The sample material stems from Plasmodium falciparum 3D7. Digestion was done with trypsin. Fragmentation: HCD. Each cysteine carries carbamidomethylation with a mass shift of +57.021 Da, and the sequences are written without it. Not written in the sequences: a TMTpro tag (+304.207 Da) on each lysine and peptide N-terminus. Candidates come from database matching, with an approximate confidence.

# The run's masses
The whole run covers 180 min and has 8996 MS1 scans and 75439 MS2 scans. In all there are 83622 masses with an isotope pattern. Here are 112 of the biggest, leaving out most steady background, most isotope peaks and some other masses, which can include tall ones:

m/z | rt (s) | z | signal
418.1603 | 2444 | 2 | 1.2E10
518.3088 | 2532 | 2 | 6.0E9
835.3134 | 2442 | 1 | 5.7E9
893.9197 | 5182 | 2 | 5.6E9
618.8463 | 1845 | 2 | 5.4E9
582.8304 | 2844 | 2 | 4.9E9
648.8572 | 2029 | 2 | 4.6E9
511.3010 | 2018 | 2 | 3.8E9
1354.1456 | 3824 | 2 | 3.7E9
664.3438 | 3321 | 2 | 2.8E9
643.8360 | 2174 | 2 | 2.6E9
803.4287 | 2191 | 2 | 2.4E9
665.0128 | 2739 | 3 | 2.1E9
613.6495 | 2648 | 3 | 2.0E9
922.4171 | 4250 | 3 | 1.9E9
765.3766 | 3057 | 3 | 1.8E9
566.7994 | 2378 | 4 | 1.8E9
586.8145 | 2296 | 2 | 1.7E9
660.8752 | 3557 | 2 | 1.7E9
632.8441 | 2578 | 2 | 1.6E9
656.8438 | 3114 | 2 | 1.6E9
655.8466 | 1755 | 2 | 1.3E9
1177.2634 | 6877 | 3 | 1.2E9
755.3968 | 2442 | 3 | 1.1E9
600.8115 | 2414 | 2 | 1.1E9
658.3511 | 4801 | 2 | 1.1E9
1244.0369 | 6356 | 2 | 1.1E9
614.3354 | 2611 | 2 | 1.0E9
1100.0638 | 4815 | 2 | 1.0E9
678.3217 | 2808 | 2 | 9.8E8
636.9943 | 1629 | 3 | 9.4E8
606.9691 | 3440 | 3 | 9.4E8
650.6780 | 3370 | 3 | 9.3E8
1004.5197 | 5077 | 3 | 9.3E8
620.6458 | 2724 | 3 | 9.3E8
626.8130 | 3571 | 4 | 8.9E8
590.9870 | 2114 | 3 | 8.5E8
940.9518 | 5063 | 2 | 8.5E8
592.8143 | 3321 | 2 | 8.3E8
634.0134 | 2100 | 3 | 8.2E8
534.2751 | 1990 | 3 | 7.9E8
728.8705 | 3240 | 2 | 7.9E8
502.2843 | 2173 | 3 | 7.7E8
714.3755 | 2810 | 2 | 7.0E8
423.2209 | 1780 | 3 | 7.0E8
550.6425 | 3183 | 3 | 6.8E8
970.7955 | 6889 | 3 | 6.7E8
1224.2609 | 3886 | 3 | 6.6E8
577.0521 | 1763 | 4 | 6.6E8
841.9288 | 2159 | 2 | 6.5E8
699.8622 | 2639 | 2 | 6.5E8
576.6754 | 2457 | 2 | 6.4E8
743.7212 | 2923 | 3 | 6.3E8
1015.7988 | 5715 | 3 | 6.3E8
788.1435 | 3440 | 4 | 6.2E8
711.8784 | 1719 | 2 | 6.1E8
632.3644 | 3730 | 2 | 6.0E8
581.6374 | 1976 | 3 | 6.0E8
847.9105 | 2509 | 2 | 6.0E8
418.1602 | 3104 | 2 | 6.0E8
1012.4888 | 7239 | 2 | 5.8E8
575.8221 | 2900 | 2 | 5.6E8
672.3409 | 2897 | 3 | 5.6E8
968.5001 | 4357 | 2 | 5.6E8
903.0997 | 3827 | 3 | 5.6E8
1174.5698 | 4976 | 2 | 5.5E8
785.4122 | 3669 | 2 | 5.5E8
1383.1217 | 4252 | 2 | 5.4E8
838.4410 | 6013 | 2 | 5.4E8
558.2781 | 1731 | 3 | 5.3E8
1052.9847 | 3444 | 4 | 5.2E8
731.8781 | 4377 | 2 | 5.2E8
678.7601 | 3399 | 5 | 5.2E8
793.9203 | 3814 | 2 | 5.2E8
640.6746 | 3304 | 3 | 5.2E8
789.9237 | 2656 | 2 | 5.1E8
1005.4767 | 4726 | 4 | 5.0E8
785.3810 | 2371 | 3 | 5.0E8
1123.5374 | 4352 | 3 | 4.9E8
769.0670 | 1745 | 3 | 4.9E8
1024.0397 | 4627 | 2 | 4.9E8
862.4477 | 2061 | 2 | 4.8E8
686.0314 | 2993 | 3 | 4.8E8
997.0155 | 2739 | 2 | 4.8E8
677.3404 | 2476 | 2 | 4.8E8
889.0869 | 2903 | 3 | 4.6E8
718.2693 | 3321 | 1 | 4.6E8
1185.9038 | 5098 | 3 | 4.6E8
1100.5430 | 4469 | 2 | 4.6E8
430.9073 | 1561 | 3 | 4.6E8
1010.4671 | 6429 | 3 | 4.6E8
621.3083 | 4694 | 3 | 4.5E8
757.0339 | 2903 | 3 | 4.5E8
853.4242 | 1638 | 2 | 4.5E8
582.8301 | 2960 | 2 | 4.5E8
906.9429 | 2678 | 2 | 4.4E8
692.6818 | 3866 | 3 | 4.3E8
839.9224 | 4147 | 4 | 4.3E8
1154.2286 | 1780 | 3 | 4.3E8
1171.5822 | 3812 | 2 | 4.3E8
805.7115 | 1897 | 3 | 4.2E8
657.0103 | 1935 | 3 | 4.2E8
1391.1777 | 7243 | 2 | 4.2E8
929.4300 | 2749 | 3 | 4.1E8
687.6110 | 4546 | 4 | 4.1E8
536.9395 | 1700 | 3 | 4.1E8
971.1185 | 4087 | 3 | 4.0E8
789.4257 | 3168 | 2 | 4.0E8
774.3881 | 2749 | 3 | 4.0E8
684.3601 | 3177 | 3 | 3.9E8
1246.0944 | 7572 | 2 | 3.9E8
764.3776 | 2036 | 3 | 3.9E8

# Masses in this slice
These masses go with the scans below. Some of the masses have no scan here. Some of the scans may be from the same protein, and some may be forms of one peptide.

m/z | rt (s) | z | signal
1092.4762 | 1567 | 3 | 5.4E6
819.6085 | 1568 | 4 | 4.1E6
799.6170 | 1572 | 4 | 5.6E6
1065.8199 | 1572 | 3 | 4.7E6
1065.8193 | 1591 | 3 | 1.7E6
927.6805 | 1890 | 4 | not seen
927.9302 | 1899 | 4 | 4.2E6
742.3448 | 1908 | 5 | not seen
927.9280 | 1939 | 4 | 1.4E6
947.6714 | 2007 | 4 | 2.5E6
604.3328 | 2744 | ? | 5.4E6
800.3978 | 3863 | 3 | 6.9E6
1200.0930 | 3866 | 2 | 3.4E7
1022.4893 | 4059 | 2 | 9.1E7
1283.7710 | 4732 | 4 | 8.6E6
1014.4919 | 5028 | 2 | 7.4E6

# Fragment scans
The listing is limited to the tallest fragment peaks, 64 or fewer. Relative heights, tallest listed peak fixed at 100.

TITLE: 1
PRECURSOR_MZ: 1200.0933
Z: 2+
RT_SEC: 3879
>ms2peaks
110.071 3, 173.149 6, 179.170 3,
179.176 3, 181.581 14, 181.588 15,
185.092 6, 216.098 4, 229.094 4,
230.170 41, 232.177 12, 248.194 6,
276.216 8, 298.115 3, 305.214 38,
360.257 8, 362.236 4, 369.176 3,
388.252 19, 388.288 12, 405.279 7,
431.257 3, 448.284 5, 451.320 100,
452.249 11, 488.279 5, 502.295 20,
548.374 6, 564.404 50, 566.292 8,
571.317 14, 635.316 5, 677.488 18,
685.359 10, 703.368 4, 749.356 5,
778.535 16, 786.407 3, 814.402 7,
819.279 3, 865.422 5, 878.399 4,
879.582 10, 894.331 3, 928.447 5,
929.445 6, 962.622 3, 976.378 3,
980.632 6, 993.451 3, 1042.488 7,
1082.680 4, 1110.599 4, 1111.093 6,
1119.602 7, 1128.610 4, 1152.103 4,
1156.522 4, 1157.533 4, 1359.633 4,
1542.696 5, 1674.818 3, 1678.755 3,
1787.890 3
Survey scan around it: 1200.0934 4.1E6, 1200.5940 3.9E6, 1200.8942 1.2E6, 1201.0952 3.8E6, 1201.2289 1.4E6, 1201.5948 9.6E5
Ranking:
1. M[Oxidation]NS[Phospho]NENNNTTTTIIK	0.99
Marked peaks: 305.21 intact tag, 451.32 y1, 452.25 b1, 502.30 b2-CH4SO, 564.40 y2, 566.29 b2, 635.32 b3-H3PO4, 677.49 y3, 749.36 b4-H3PO4, 778.54 y4, 878.40 b5-H3PO4, 879.58 y5, 962.62 y6-H2O, 976.38 b5, 980.63 y6

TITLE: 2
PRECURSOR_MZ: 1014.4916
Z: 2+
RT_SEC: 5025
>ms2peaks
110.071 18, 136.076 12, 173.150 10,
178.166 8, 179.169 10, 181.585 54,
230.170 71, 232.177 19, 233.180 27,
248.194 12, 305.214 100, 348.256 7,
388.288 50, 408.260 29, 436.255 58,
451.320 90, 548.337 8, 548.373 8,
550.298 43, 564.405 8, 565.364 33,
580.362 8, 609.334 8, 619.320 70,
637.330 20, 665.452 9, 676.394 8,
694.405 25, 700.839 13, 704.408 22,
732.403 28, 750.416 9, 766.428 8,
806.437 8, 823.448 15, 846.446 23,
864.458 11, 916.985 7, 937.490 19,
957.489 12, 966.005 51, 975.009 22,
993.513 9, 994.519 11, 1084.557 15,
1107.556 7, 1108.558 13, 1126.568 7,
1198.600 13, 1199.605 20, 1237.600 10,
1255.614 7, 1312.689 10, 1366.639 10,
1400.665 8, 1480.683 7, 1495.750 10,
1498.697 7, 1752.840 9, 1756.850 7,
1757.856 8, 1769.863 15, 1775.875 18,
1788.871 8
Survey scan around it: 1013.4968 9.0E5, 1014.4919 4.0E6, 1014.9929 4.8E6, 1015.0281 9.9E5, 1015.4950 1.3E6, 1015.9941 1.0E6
Ranking:
1. MNS[Phospho]INFNEENK	0.99
Marked peaks: 305.21 intact tag, 408.26 a1, 436.26 b1, 451.32 y1, 548.34 y2-NH3, 550.30 b2, 565.36 y2, 619.32 b3-H3PO4, 676.39 y3-H2O, 694.41 y3, 732.40 b4-H3PO4, 823.45 y4, 846.45 b5-H3PO4, 937.49 y5, 993.51 b6-H3PO4, 1084.56 y6, 1107.56 b7-H3PO4, 1198.60 y7

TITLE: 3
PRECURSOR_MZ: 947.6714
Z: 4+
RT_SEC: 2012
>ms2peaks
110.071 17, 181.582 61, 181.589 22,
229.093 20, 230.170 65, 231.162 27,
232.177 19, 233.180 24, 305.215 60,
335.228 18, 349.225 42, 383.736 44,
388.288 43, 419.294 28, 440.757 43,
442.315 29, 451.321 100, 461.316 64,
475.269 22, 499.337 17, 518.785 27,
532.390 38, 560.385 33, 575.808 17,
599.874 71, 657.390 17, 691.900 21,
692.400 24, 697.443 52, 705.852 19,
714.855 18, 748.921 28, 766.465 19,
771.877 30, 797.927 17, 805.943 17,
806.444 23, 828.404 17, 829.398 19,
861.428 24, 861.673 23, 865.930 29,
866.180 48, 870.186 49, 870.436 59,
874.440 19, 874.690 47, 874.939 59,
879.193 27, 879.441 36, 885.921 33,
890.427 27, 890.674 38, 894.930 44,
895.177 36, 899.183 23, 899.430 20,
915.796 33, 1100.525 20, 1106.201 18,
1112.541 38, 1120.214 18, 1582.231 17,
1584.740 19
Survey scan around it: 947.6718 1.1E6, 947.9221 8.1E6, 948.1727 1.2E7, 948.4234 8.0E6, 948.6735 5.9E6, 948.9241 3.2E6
Ranking:
1. RVHS[Phospho]NSS[Phospho]NYNNNNNNNS[Phospho]DSNNKK	0.30
2. RVHS[Phospho]NSSNY[Phospho]NNNNNNNS[Phospho]DSNNKK	0.25
3. RVHS[Phospho]NS[Phospho]SNYNNNNNNNS[Phospho]DSNNKK	0.15
Marked peaks, assuming the first: 110.07 imm H, 231.16 b1^2, 305.22 intact tag, 349.23 b3^2, 383.74 b4-H3PO4^2, 440.76 b5-H3PO4^2, 442.32 y2^2, 451.32 y1, 461.32 b1, 499.34 y3^2, 532.39 a2, 560.39 b2, 599.87 y5^2, 657.39 y6^2, 691.90 y7-H3PO4^2, 692.40 y7-H3PO4^2 iso1, 697.44 b3, 748.92 y8-H3PO4^2, 766.47 b4-H3PO4, 805.94 y9-H3PO4^2, 806.44 y9-H3PO4^2 iso1

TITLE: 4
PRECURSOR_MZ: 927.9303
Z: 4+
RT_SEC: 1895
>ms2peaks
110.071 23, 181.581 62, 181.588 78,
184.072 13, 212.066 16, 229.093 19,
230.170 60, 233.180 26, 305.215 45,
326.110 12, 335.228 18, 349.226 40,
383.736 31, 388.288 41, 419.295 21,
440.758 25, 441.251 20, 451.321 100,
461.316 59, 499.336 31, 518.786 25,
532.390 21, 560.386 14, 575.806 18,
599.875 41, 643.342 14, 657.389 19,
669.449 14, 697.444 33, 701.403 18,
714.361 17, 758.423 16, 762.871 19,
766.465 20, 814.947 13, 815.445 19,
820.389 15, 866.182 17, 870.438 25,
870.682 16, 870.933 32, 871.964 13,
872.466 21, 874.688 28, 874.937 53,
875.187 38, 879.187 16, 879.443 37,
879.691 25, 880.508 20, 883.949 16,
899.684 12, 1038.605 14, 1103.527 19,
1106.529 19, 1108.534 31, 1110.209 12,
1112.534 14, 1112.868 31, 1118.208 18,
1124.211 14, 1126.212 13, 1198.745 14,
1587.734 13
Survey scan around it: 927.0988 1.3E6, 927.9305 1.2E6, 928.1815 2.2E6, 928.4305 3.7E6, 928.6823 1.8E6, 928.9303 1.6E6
Ranking:
1. RVHS[Phospho]NSS[Phospho]NYNNNNNNNSDSNNKK at M+1	0.40
2. RVHS[Phospho]NS[Phospho]SNYNNNNNNNSDSNNKK at M+1	0.25
3. RVHS[Phospho]NSSNY[Phospho]NNNNNNNSDSNNKK at M+1	0.15
Marked peaks, assuming the first: 110.07 imm H, 305.22 intact tag, 349.23 b3^2, 383.74 b4-H3PO4^2, 440.76 b5-H3PO4^2, 451.32 y1, 461.32 b1, 499.34 y3^2, 532.39 a2, 560.39 b2, 599.88 y5^2, 657.39 y6^2, 669.45 a3, 697.44 b3, 766.47 b4-H3PO4, 814.95 y9^2, 815.45 y9^2 iso1, 871.96 y10^2, 872.47 y10^2 iso1, 880.51 b5-H3PO4, 1198.75 y5

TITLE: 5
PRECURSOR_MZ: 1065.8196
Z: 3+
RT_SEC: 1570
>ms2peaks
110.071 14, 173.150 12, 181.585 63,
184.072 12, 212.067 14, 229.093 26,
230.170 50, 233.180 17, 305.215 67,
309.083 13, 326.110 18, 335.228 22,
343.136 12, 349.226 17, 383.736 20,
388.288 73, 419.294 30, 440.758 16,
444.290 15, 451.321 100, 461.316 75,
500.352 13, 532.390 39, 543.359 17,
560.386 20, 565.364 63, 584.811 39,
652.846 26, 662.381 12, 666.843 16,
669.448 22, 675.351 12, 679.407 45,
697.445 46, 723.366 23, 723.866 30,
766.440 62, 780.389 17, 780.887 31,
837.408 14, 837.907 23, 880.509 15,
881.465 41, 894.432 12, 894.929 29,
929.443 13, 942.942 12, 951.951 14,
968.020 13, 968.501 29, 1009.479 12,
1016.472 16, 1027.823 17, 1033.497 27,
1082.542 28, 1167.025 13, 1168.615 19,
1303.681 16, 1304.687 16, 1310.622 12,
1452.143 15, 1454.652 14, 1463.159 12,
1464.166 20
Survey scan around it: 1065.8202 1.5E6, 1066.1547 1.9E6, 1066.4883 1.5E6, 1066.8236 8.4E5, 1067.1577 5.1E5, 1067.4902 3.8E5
Ranking:
1. RVHS[Phospho]NSSNYNNNNNNNSDSNNK	0.98
Marked peaks: 110.07 imm H, 229.09 internal NN, 305.22 intact tag, 343.14 internal NNN, 349.23 b3^2, 383.74 b4-H3PO4^2, 440.76 b5-H3PO4^2, 451.32 y1, 461.32 b1, 532.39 a2, 543.36 b2-NH3, 560.39 b2, 565.36 y2, 584.81 b8-H3PO4^2, 662.38 y3-NH3, 669.45 a3, 679.41 y3, 697.45 b3, 723.37 b10-H3PO4^2, 723.87 b10-H3PO4^2 iso1, 766.44 y4, 780.39 b11-H3PO4^2, 780.89 b11-H3PO4^2 iso1, 837.41 b12-H3PO4^2, 837.91 b12-H3PO4^2 iso1, 880.51 b5-H3PO4, 881.47 y5, 894.43 b13-H3PO4^2, 968.50 y6, 1082.54 y7, 1168.62 b8-H3PO4, 1310.62 y9

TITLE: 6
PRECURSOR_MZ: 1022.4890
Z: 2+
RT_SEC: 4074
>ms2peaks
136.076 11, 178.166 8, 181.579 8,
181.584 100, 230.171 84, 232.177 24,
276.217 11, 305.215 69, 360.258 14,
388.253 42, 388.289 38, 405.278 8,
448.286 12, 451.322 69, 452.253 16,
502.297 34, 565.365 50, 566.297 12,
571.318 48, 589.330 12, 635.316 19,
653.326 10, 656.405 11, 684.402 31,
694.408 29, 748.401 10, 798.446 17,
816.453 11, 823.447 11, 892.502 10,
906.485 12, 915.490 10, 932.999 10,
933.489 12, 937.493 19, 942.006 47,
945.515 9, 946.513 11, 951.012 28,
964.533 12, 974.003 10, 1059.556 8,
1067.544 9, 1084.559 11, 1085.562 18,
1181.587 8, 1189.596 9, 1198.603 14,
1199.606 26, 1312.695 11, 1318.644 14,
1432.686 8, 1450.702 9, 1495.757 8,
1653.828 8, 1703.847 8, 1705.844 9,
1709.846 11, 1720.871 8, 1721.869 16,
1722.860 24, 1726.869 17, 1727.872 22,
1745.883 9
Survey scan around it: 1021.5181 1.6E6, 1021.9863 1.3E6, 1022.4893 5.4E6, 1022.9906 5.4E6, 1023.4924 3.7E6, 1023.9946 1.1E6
Relative to scan 2, the neutral mass is about 15.99 Da heavier. The peaks in common include scan 2's y1, y2, y3, y4, y5, y6 and y7. Shifted by that mass: scan 2's b1 to 452.25, b2 to 566.30.
Ranking:
1. M[Oxidation]NS[Phospho]INFNEENK	0.99
Marked peaks: 305.22 intact tag, 451.32 y1, 452.25 b1, 502.30 b2-CH4SO, 565.37 y2, 566.30 b2, 635.32 b3-H3PO4, 694.41 y3, 748.40 b4-H3PO4, 823.45 y4, 937.49 y5, 1067.54 y6-NH3, 1084.56 y6, 1181.59 y7-NH3, 1198.60 y7

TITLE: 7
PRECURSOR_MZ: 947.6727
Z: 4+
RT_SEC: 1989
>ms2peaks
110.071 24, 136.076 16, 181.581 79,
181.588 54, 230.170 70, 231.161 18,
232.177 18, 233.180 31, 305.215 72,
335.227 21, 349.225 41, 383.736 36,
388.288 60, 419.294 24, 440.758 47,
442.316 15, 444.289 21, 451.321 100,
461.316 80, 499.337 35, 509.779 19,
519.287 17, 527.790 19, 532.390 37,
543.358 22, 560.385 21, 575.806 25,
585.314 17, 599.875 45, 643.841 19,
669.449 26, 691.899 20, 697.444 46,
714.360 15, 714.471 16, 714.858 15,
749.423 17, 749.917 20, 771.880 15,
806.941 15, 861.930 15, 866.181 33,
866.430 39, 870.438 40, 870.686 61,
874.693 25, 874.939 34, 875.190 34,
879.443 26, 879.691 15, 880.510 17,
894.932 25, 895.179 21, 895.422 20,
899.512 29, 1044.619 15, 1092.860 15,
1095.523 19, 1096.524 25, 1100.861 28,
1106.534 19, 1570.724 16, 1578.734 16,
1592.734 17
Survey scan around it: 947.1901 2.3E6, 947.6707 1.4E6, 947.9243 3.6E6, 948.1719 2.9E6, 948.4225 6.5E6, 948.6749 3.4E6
Ranking:
1. RVHS[Phospho]NSSNY[Phospho]NNNNNNNS[Phospho]DSNNKK	0.45
2. RVHS[Phospho]NSS[Phospho]NYNNNNNNNS[Phospho]DSNNKK	0.10
3. RVHS[Phospho]NSS[Phospho]NY[Phospho]NNNNNNNSDSNNKK	0.05
4. RVHS[Phospho]NS[Phospho]S[Phospho]NYNNNNNNNSDSNNKK	0.05
Marked peaks, assuming the first: 110.07 imm H, 136.08 imm Y, 231.16 b1^2, 305.22 intact tag, 349.23 b3^2, 383.74 b4-H3PO4^2, 440.76 b5-H3PO4^2, 442.32 y2^2, 451.32 y1, 461.32 b1, 499.34 y3^2, 527.79 b7-H3PO4^2, 532.39 a2, 543.36 b2-NH3, 560.39 b2, 599.88 y5^2, 669.45 a3, 691.90 y7-H3PO4^2, 697.44 b3, 880.51 b5-H3PO4

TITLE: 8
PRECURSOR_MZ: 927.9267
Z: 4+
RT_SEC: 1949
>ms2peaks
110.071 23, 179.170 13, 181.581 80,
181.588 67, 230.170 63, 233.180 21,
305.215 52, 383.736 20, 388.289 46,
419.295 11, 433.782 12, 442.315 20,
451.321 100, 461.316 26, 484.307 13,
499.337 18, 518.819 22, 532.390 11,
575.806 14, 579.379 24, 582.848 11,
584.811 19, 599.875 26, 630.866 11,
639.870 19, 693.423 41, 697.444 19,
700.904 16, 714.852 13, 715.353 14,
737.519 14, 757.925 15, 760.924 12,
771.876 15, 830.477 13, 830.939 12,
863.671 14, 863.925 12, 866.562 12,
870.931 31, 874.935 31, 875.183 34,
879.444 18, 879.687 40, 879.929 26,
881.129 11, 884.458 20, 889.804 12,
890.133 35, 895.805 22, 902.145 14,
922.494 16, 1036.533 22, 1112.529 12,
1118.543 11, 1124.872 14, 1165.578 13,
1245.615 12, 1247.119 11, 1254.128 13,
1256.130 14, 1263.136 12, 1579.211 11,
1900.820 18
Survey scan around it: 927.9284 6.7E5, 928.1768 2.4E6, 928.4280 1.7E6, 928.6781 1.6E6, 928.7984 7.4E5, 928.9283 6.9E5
Ranking:
1. RVHS[Phospho]NS[Phospho]SNYNNNNNN[Deamidated]NSDSNNKK	0.15
2. RVHS[Phospho]NSSNY[Phospho]NNNNNNNSDSNNKK at M+1	0.10
3. RVHS[Phospho]NS[Phospho]SNYNNNNNNN[Deamidated]SDSNNKK	0.05
4. RVHS[Phospho]NS[Phospho]SNYN[Deamidated]NNNNNNSDSNNKK	0.05
Marked peaks, assuming the first: 110.07 imm H, 305.22 intact tag, 383.74 b4-H3PO4^2, 442.32 y2^2, 451.32 y1, 461.32 b1, 499.34 y3^2, 532.39 a2, 599.88 y5^2, 697.44 b3, 700.90 y7^2, 757.93 y8^2

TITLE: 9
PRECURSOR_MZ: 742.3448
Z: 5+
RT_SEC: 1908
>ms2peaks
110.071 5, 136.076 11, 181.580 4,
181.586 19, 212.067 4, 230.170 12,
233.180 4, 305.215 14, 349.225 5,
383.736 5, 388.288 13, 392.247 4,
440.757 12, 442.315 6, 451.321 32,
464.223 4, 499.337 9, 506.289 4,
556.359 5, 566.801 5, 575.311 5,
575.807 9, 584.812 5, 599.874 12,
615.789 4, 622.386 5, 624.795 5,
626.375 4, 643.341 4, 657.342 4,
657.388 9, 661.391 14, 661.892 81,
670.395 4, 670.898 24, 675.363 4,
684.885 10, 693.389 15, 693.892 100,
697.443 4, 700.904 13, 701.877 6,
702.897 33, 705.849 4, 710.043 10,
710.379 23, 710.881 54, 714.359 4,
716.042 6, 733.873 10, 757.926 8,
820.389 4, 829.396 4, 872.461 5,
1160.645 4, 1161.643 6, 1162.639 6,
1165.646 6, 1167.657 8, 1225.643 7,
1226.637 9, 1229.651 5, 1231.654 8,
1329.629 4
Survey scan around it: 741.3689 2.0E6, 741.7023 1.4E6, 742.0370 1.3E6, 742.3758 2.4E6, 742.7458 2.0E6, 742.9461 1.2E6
Ranking:
1. RVHS[Phospho]NSS[Phospho]NYNNNNNNNSDSNNKK	0.35
2. RVHS[Phospho]NS[Phospho]SNYNNNNNNNSDSNNKK	0.30
3. RVHS[Phospho]NSSNY[Phospho]NNNNNNNSDSNNKK	0.20
Marked peaks, assuming the first: 110.07 imm H, 136.08 imm Y, 305.22 intact tag, 349.23 b3^2, 383.74 b4-H3PO4^2, 440.76 b5-H3PO4^2, 442.32 y2^2, 451.32 y1, 499.34 y3^2, 556.36 y4^2, 599.87 y5^2, 624.80 b8-H3PO4^2, 657.39 y6^2, 697.44 b3, 700.90 y7^2, 757.93 y8^2

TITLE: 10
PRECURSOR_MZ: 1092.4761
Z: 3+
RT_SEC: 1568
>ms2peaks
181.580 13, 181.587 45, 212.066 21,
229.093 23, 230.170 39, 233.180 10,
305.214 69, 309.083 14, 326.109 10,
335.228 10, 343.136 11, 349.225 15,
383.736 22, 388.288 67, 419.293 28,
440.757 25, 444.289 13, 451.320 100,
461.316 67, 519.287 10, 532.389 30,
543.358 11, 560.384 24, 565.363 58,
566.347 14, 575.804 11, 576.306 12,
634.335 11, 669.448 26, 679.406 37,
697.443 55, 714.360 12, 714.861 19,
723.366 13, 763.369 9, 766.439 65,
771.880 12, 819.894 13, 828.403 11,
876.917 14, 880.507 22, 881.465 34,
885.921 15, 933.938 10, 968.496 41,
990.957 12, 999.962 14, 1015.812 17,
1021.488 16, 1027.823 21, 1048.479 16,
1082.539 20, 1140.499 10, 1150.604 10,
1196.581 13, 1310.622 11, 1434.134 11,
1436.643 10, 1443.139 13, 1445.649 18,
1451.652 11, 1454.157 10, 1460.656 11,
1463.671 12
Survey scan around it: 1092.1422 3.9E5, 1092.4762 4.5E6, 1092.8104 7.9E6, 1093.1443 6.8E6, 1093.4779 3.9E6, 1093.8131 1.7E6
Ranking:
1. RVHS[Phospho]NSS[Phospho]NYNNNNNNNSDSNNK	0.50
2. RVHS[Phospho]NS[Phospho]SNYNNNNNNNSDSNNK	0.25
3. RVHS[Phospho]NSSNY[Phospho]NNNNNNNSDSNNK	0.25
Marked peaks, assuming the first: 229.09 internal NN, 305.21 intact tag, 343.14 internal NNN, 349.23 b3^2, 383.74 b4-H3PO4^2, 440.76 b5-H3PO4^2, 451.32 y1, 461.32 b1, 532.39 a2, 543.36 b2-NH3, 560.38 b2, 565.36 y2, 669.45 a3, 679.41 y3, 697.44 b3, 766.44 y4, 880.51 b5-H3PO4, 881.47 y5, 968.50 y6, 1082.54 y7, 1196.58 y8, 1310.62 y9

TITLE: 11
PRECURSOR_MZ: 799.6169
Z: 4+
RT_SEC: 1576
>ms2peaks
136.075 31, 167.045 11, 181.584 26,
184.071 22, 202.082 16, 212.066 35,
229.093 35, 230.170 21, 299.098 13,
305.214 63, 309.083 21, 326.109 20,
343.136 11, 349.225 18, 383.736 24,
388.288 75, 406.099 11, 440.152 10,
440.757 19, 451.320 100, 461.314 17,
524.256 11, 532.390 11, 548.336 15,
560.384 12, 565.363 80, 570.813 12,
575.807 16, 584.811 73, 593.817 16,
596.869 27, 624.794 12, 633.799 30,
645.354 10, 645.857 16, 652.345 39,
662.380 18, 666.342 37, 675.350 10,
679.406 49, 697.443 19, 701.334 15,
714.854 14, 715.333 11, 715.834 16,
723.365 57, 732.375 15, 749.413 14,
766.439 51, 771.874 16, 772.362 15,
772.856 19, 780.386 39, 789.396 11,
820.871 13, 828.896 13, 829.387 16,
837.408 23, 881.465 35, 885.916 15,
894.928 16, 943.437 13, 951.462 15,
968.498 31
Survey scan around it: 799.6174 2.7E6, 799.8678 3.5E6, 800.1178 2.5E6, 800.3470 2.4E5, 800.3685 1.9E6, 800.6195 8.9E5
Same neutral mass as scan 5, at another charge and at about the same time. Recurring here: scan 5's b3, b3^2, y1, y2, y3, y4, y5 and y6.
Ranking:
1. RVHS[Phospho]NSSNYNNNNNNNSDSNNK	0.95
Marked peaks: 136.08 imm Y, 184.07 internal NS-H2O, 202.08 internal NS, 229.09 internal NN, 305.21 intact tag, 343.14 internal NNN, 349.23 b3^2, 383.74 b4-H3PO4^2, 440.76 b5-H3PO4^2, 451.32 y1, 461.31 b1, 524.26 b6-H2O^2, 532.39 a2, 548.34 y2-NH3, 560.38 b2, 565.36 y2, 584.81 b8-H3PO4^2, 624.79 b8-H2O^2, 633.80 b8^2, 662.38 y3-NH3, 666.34 b9-H3PO4^2, 679.41 y3, 697.44 b3, 715.33 b9^2, 715.83 b9^2 iso1, 723.37 b10-H3PO4^2, 749.41 y4-NH3, 766.44 y4, 780.39 b11-H3PO4^2, 837.41 b12-H3PO4^2, 881.47 y5, 951.46 y6-NH3, 968.50 y6

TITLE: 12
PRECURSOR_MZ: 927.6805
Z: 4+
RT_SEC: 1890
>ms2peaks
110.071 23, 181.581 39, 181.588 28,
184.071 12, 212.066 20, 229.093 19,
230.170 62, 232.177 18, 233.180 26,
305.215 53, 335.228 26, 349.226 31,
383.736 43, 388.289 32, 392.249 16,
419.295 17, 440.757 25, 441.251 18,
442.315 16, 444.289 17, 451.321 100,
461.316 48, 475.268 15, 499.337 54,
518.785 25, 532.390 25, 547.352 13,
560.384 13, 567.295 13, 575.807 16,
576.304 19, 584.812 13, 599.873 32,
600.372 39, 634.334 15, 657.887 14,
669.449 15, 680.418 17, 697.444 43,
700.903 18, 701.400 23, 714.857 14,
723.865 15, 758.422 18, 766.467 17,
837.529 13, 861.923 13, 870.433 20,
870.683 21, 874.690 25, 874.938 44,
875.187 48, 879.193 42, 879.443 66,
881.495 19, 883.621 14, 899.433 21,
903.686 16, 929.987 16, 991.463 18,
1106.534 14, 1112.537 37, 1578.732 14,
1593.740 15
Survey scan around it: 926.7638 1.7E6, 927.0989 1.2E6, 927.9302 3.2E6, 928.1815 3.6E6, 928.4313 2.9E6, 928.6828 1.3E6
Relative to scan 11, the neutral mass is about 512.25 Da heavier. The peaks in common include scan 11's b1, b2, b3, b3^2 and y1.
Ranking:
1. RVHS[Phospho]NSSNY[Phospho]NNNNNNNSDSNNKK	0.55
2. RVHS[Phospho]NSSNYNNNNNNNS[Phospho]DSNNKK	0.20
3. RVHS[Phospho]NSS[Phospho]NYNNNNNNNSDSNNKK	0.15
4. RVHS[Phospho]NS[Phospho]SNYNNNNNNNSDSNNKK	0.10
Marked peaks, assuming the first: 110.07 imm H, 305.22 intact tag, 349.23 b3^2, 383.74 b4-H3PO4^2, 440.76 b5-H3PO4^2, 442.32 y2^2, 451.32 y1, 461.32 b1, 499.34 y3^2, 532.39 a2, 560.38 b2, 584.81 b8-H3PO4^2, 599.87 y5^2, 600.37 y5^2 iso1, 669.45 a3, 680.42 b3-NH3, 697.44 b3, 700.90 y7^2, 701.40 y7^2 iso1, 766.47 b4-H3PO4, 883.62 y2

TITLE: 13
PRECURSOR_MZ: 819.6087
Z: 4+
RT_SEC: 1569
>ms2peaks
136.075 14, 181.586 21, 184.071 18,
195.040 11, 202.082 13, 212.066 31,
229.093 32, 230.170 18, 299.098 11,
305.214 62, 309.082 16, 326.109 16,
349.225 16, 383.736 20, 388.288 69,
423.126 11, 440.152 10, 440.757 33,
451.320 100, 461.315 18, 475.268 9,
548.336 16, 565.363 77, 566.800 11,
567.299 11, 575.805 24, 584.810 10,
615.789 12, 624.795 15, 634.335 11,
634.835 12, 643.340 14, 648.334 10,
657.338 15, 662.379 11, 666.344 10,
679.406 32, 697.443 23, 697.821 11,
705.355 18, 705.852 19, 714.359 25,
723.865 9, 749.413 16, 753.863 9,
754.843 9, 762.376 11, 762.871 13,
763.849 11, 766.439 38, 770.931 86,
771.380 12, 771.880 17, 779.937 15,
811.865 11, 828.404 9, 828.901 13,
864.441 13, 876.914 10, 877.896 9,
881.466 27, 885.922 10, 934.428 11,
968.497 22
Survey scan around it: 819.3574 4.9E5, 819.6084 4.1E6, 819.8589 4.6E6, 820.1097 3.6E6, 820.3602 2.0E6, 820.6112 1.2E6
Ranking:
1. RVHS[Phospho]NSS[Phospho]NYNNNNNNNSDSNNK	0.40
2. RVHS[Phospho]NS[Phospho]SNYNNNNNNNSDSNNK	0.35
3. RVHS[Phospho]NSSNY[Phospho]NNNNNNNSDSNNK	0.15
4. RVHS[Phospho]NSSNYNNNNNNNS[Phospho]DSNNK	0.05
Marked peaks, assuming the first: 136.08 imm Y, 305.21 intact tag, 349.23 b3^2, 383.74 b4-H3PO4^2, 440.76 b5-H3PO4^2, 451.32 y1, 461.32 b1, 548.34 y2-NH3, 565.36 y2, 624.80 b8-H3PO4^2, 662.38 y3-NH3, 679.41 y3, 697.44 b3, 749.41 y4-NH3, 766.44 y4, 864.44 b4, 881.47 y5, 968.50 y6

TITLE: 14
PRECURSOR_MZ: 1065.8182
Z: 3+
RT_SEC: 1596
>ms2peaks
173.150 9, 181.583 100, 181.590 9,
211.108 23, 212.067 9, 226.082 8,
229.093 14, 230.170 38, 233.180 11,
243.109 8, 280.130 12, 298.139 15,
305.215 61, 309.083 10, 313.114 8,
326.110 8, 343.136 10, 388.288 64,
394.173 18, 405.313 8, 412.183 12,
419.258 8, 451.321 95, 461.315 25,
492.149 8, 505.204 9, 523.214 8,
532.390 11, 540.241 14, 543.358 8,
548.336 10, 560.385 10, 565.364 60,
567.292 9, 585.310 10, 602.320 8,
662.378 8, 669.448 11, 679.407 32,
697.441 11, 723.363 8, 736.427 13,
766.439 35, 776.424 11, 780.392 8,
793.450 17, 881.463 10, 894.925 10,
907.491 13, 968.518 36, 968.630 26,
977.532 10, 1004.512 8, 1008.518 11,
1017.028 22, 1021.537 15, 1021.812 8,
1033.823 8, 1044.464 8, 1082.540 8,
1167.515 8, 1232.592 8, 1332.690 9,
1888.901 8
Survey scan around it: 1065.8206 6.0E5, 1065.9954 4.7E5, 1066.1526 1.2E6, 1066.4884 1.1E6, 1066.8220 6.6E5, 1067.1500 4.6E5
Ranking:
1. RVHSNSS[Phospho]NYNNNNNNNSDSNNK	0.50
2. RVHSNS[Phospho]SNYNNNNNNNSDSNNK	0.30
3. RVHS[Phospho]NSSNYNNNNNNNSDSNNK	0.15
Marked peaks, assuming the first: 305.22 intact tag, 343.14 internal NNN, 451.32 y1, 461.32 b1, 532.39 a2, 543.36 b2-NH3, 548.34 y2-NH3, 560.39 b2, 565.36 y2, 662.38 y3-NH3, 669.45 a3, 679.41 y3, 697.44 b3, 723.36 b10-H3PO4^2, 766.44 y4, 780.39 b11-H3PO4^2, 881.46 y5, 968.52 b6-NH3, 1082.54 y7

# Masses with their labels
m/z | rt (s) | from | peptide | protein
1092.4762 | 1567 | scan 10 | RVHS[Phospho]NSS[Phospho]NYNNNNNNNSDSNNK (site uncertain) | histone acetyltransferase (Q8IB67)
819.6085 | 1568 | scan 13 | RVHS[Phospho]NSS[Phospho]NYNNNNNNNSDSNNK (site uncertain) | histone acetyltransferase (Q8IB67)
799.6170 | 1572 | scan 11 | RVHS[Phospho]NSSNYNNNNNNNSDSNNK | histone acetyltransferase (Q8IB67)
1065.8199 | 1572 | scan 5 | RVHS[Phospho]NSSNYNNNNNNNSDSNNK | histone acetyltransferase (Q8IB67)
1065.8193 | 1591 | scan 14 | RVHSNSS[Phospho]NYNNNNNNNSDSNNK (site uncertain) | histone acetyltransferase (Q8IB67)
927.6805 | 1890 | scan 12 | RVHS[Phospho]NSSNY[Phospho]NNNNNNNSDSNNKK (site uncertain) | histone acetyltransferase (Q8IB67)
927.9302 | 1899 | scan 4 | RVHS[Phospho]NSS[Phospho]NYNNNNNNNSDSNNKK at M+1 (only a guess) | histone acetyltransferase (Q8IB67), if the peptide is right
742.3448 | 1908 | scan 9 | RVHS[Phospho]NSS[Phospho]NYNNNNNNNSDSNNKK (site uncertain) | histone acetyltransferase (Q8IB67)
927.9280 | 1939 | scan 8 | RVHS[Phospho]NS[Phospho]SNYNNNNNN[Deamidated]NSDSNNKK (only a guess) | histone acetyltransferase (Q8IB67), if the peptide is right
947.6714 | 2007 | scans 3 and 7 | RVHS[Phospho]NSSNY[Phospho]NNNNNNNS[Phospho]DSNNKK (only a guess) | histone acetyltransferase (Q8IB67), if the peptide is right
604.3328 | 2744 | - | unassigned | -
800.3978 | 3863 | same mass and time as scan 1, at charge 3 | M[Oxidation]NS[Phospho]NENNNTTTTIIK | histone acetyltransferase (Q8IB67)
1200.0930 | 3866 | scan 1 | M[Oxidation]NS[Phospho]NENNNTTTTIIK | histone acetyltransferase (Q8IB67)
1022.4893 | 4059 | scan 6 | M[Oxidation]NS[Phospho]INFNEENK | histone acetyltransferase (Q8IB67)
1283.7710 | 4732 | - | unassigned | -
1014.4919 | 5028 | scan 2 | MNS[Phospho]INFNEENK | histone acetyltransferase (Q8IB67)

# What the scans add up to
- Scans 1, 2, 5, 6, 9, 10, 11, 12, 13 and 14: 4 peptides of histone acetyltransferase (PF3D7_0823300, Q8IB67). These scans cover residues 408-418, 638-660 and 664-678 of its 1465 residues. Scans 3, 4, 7 and 8 may belong here too.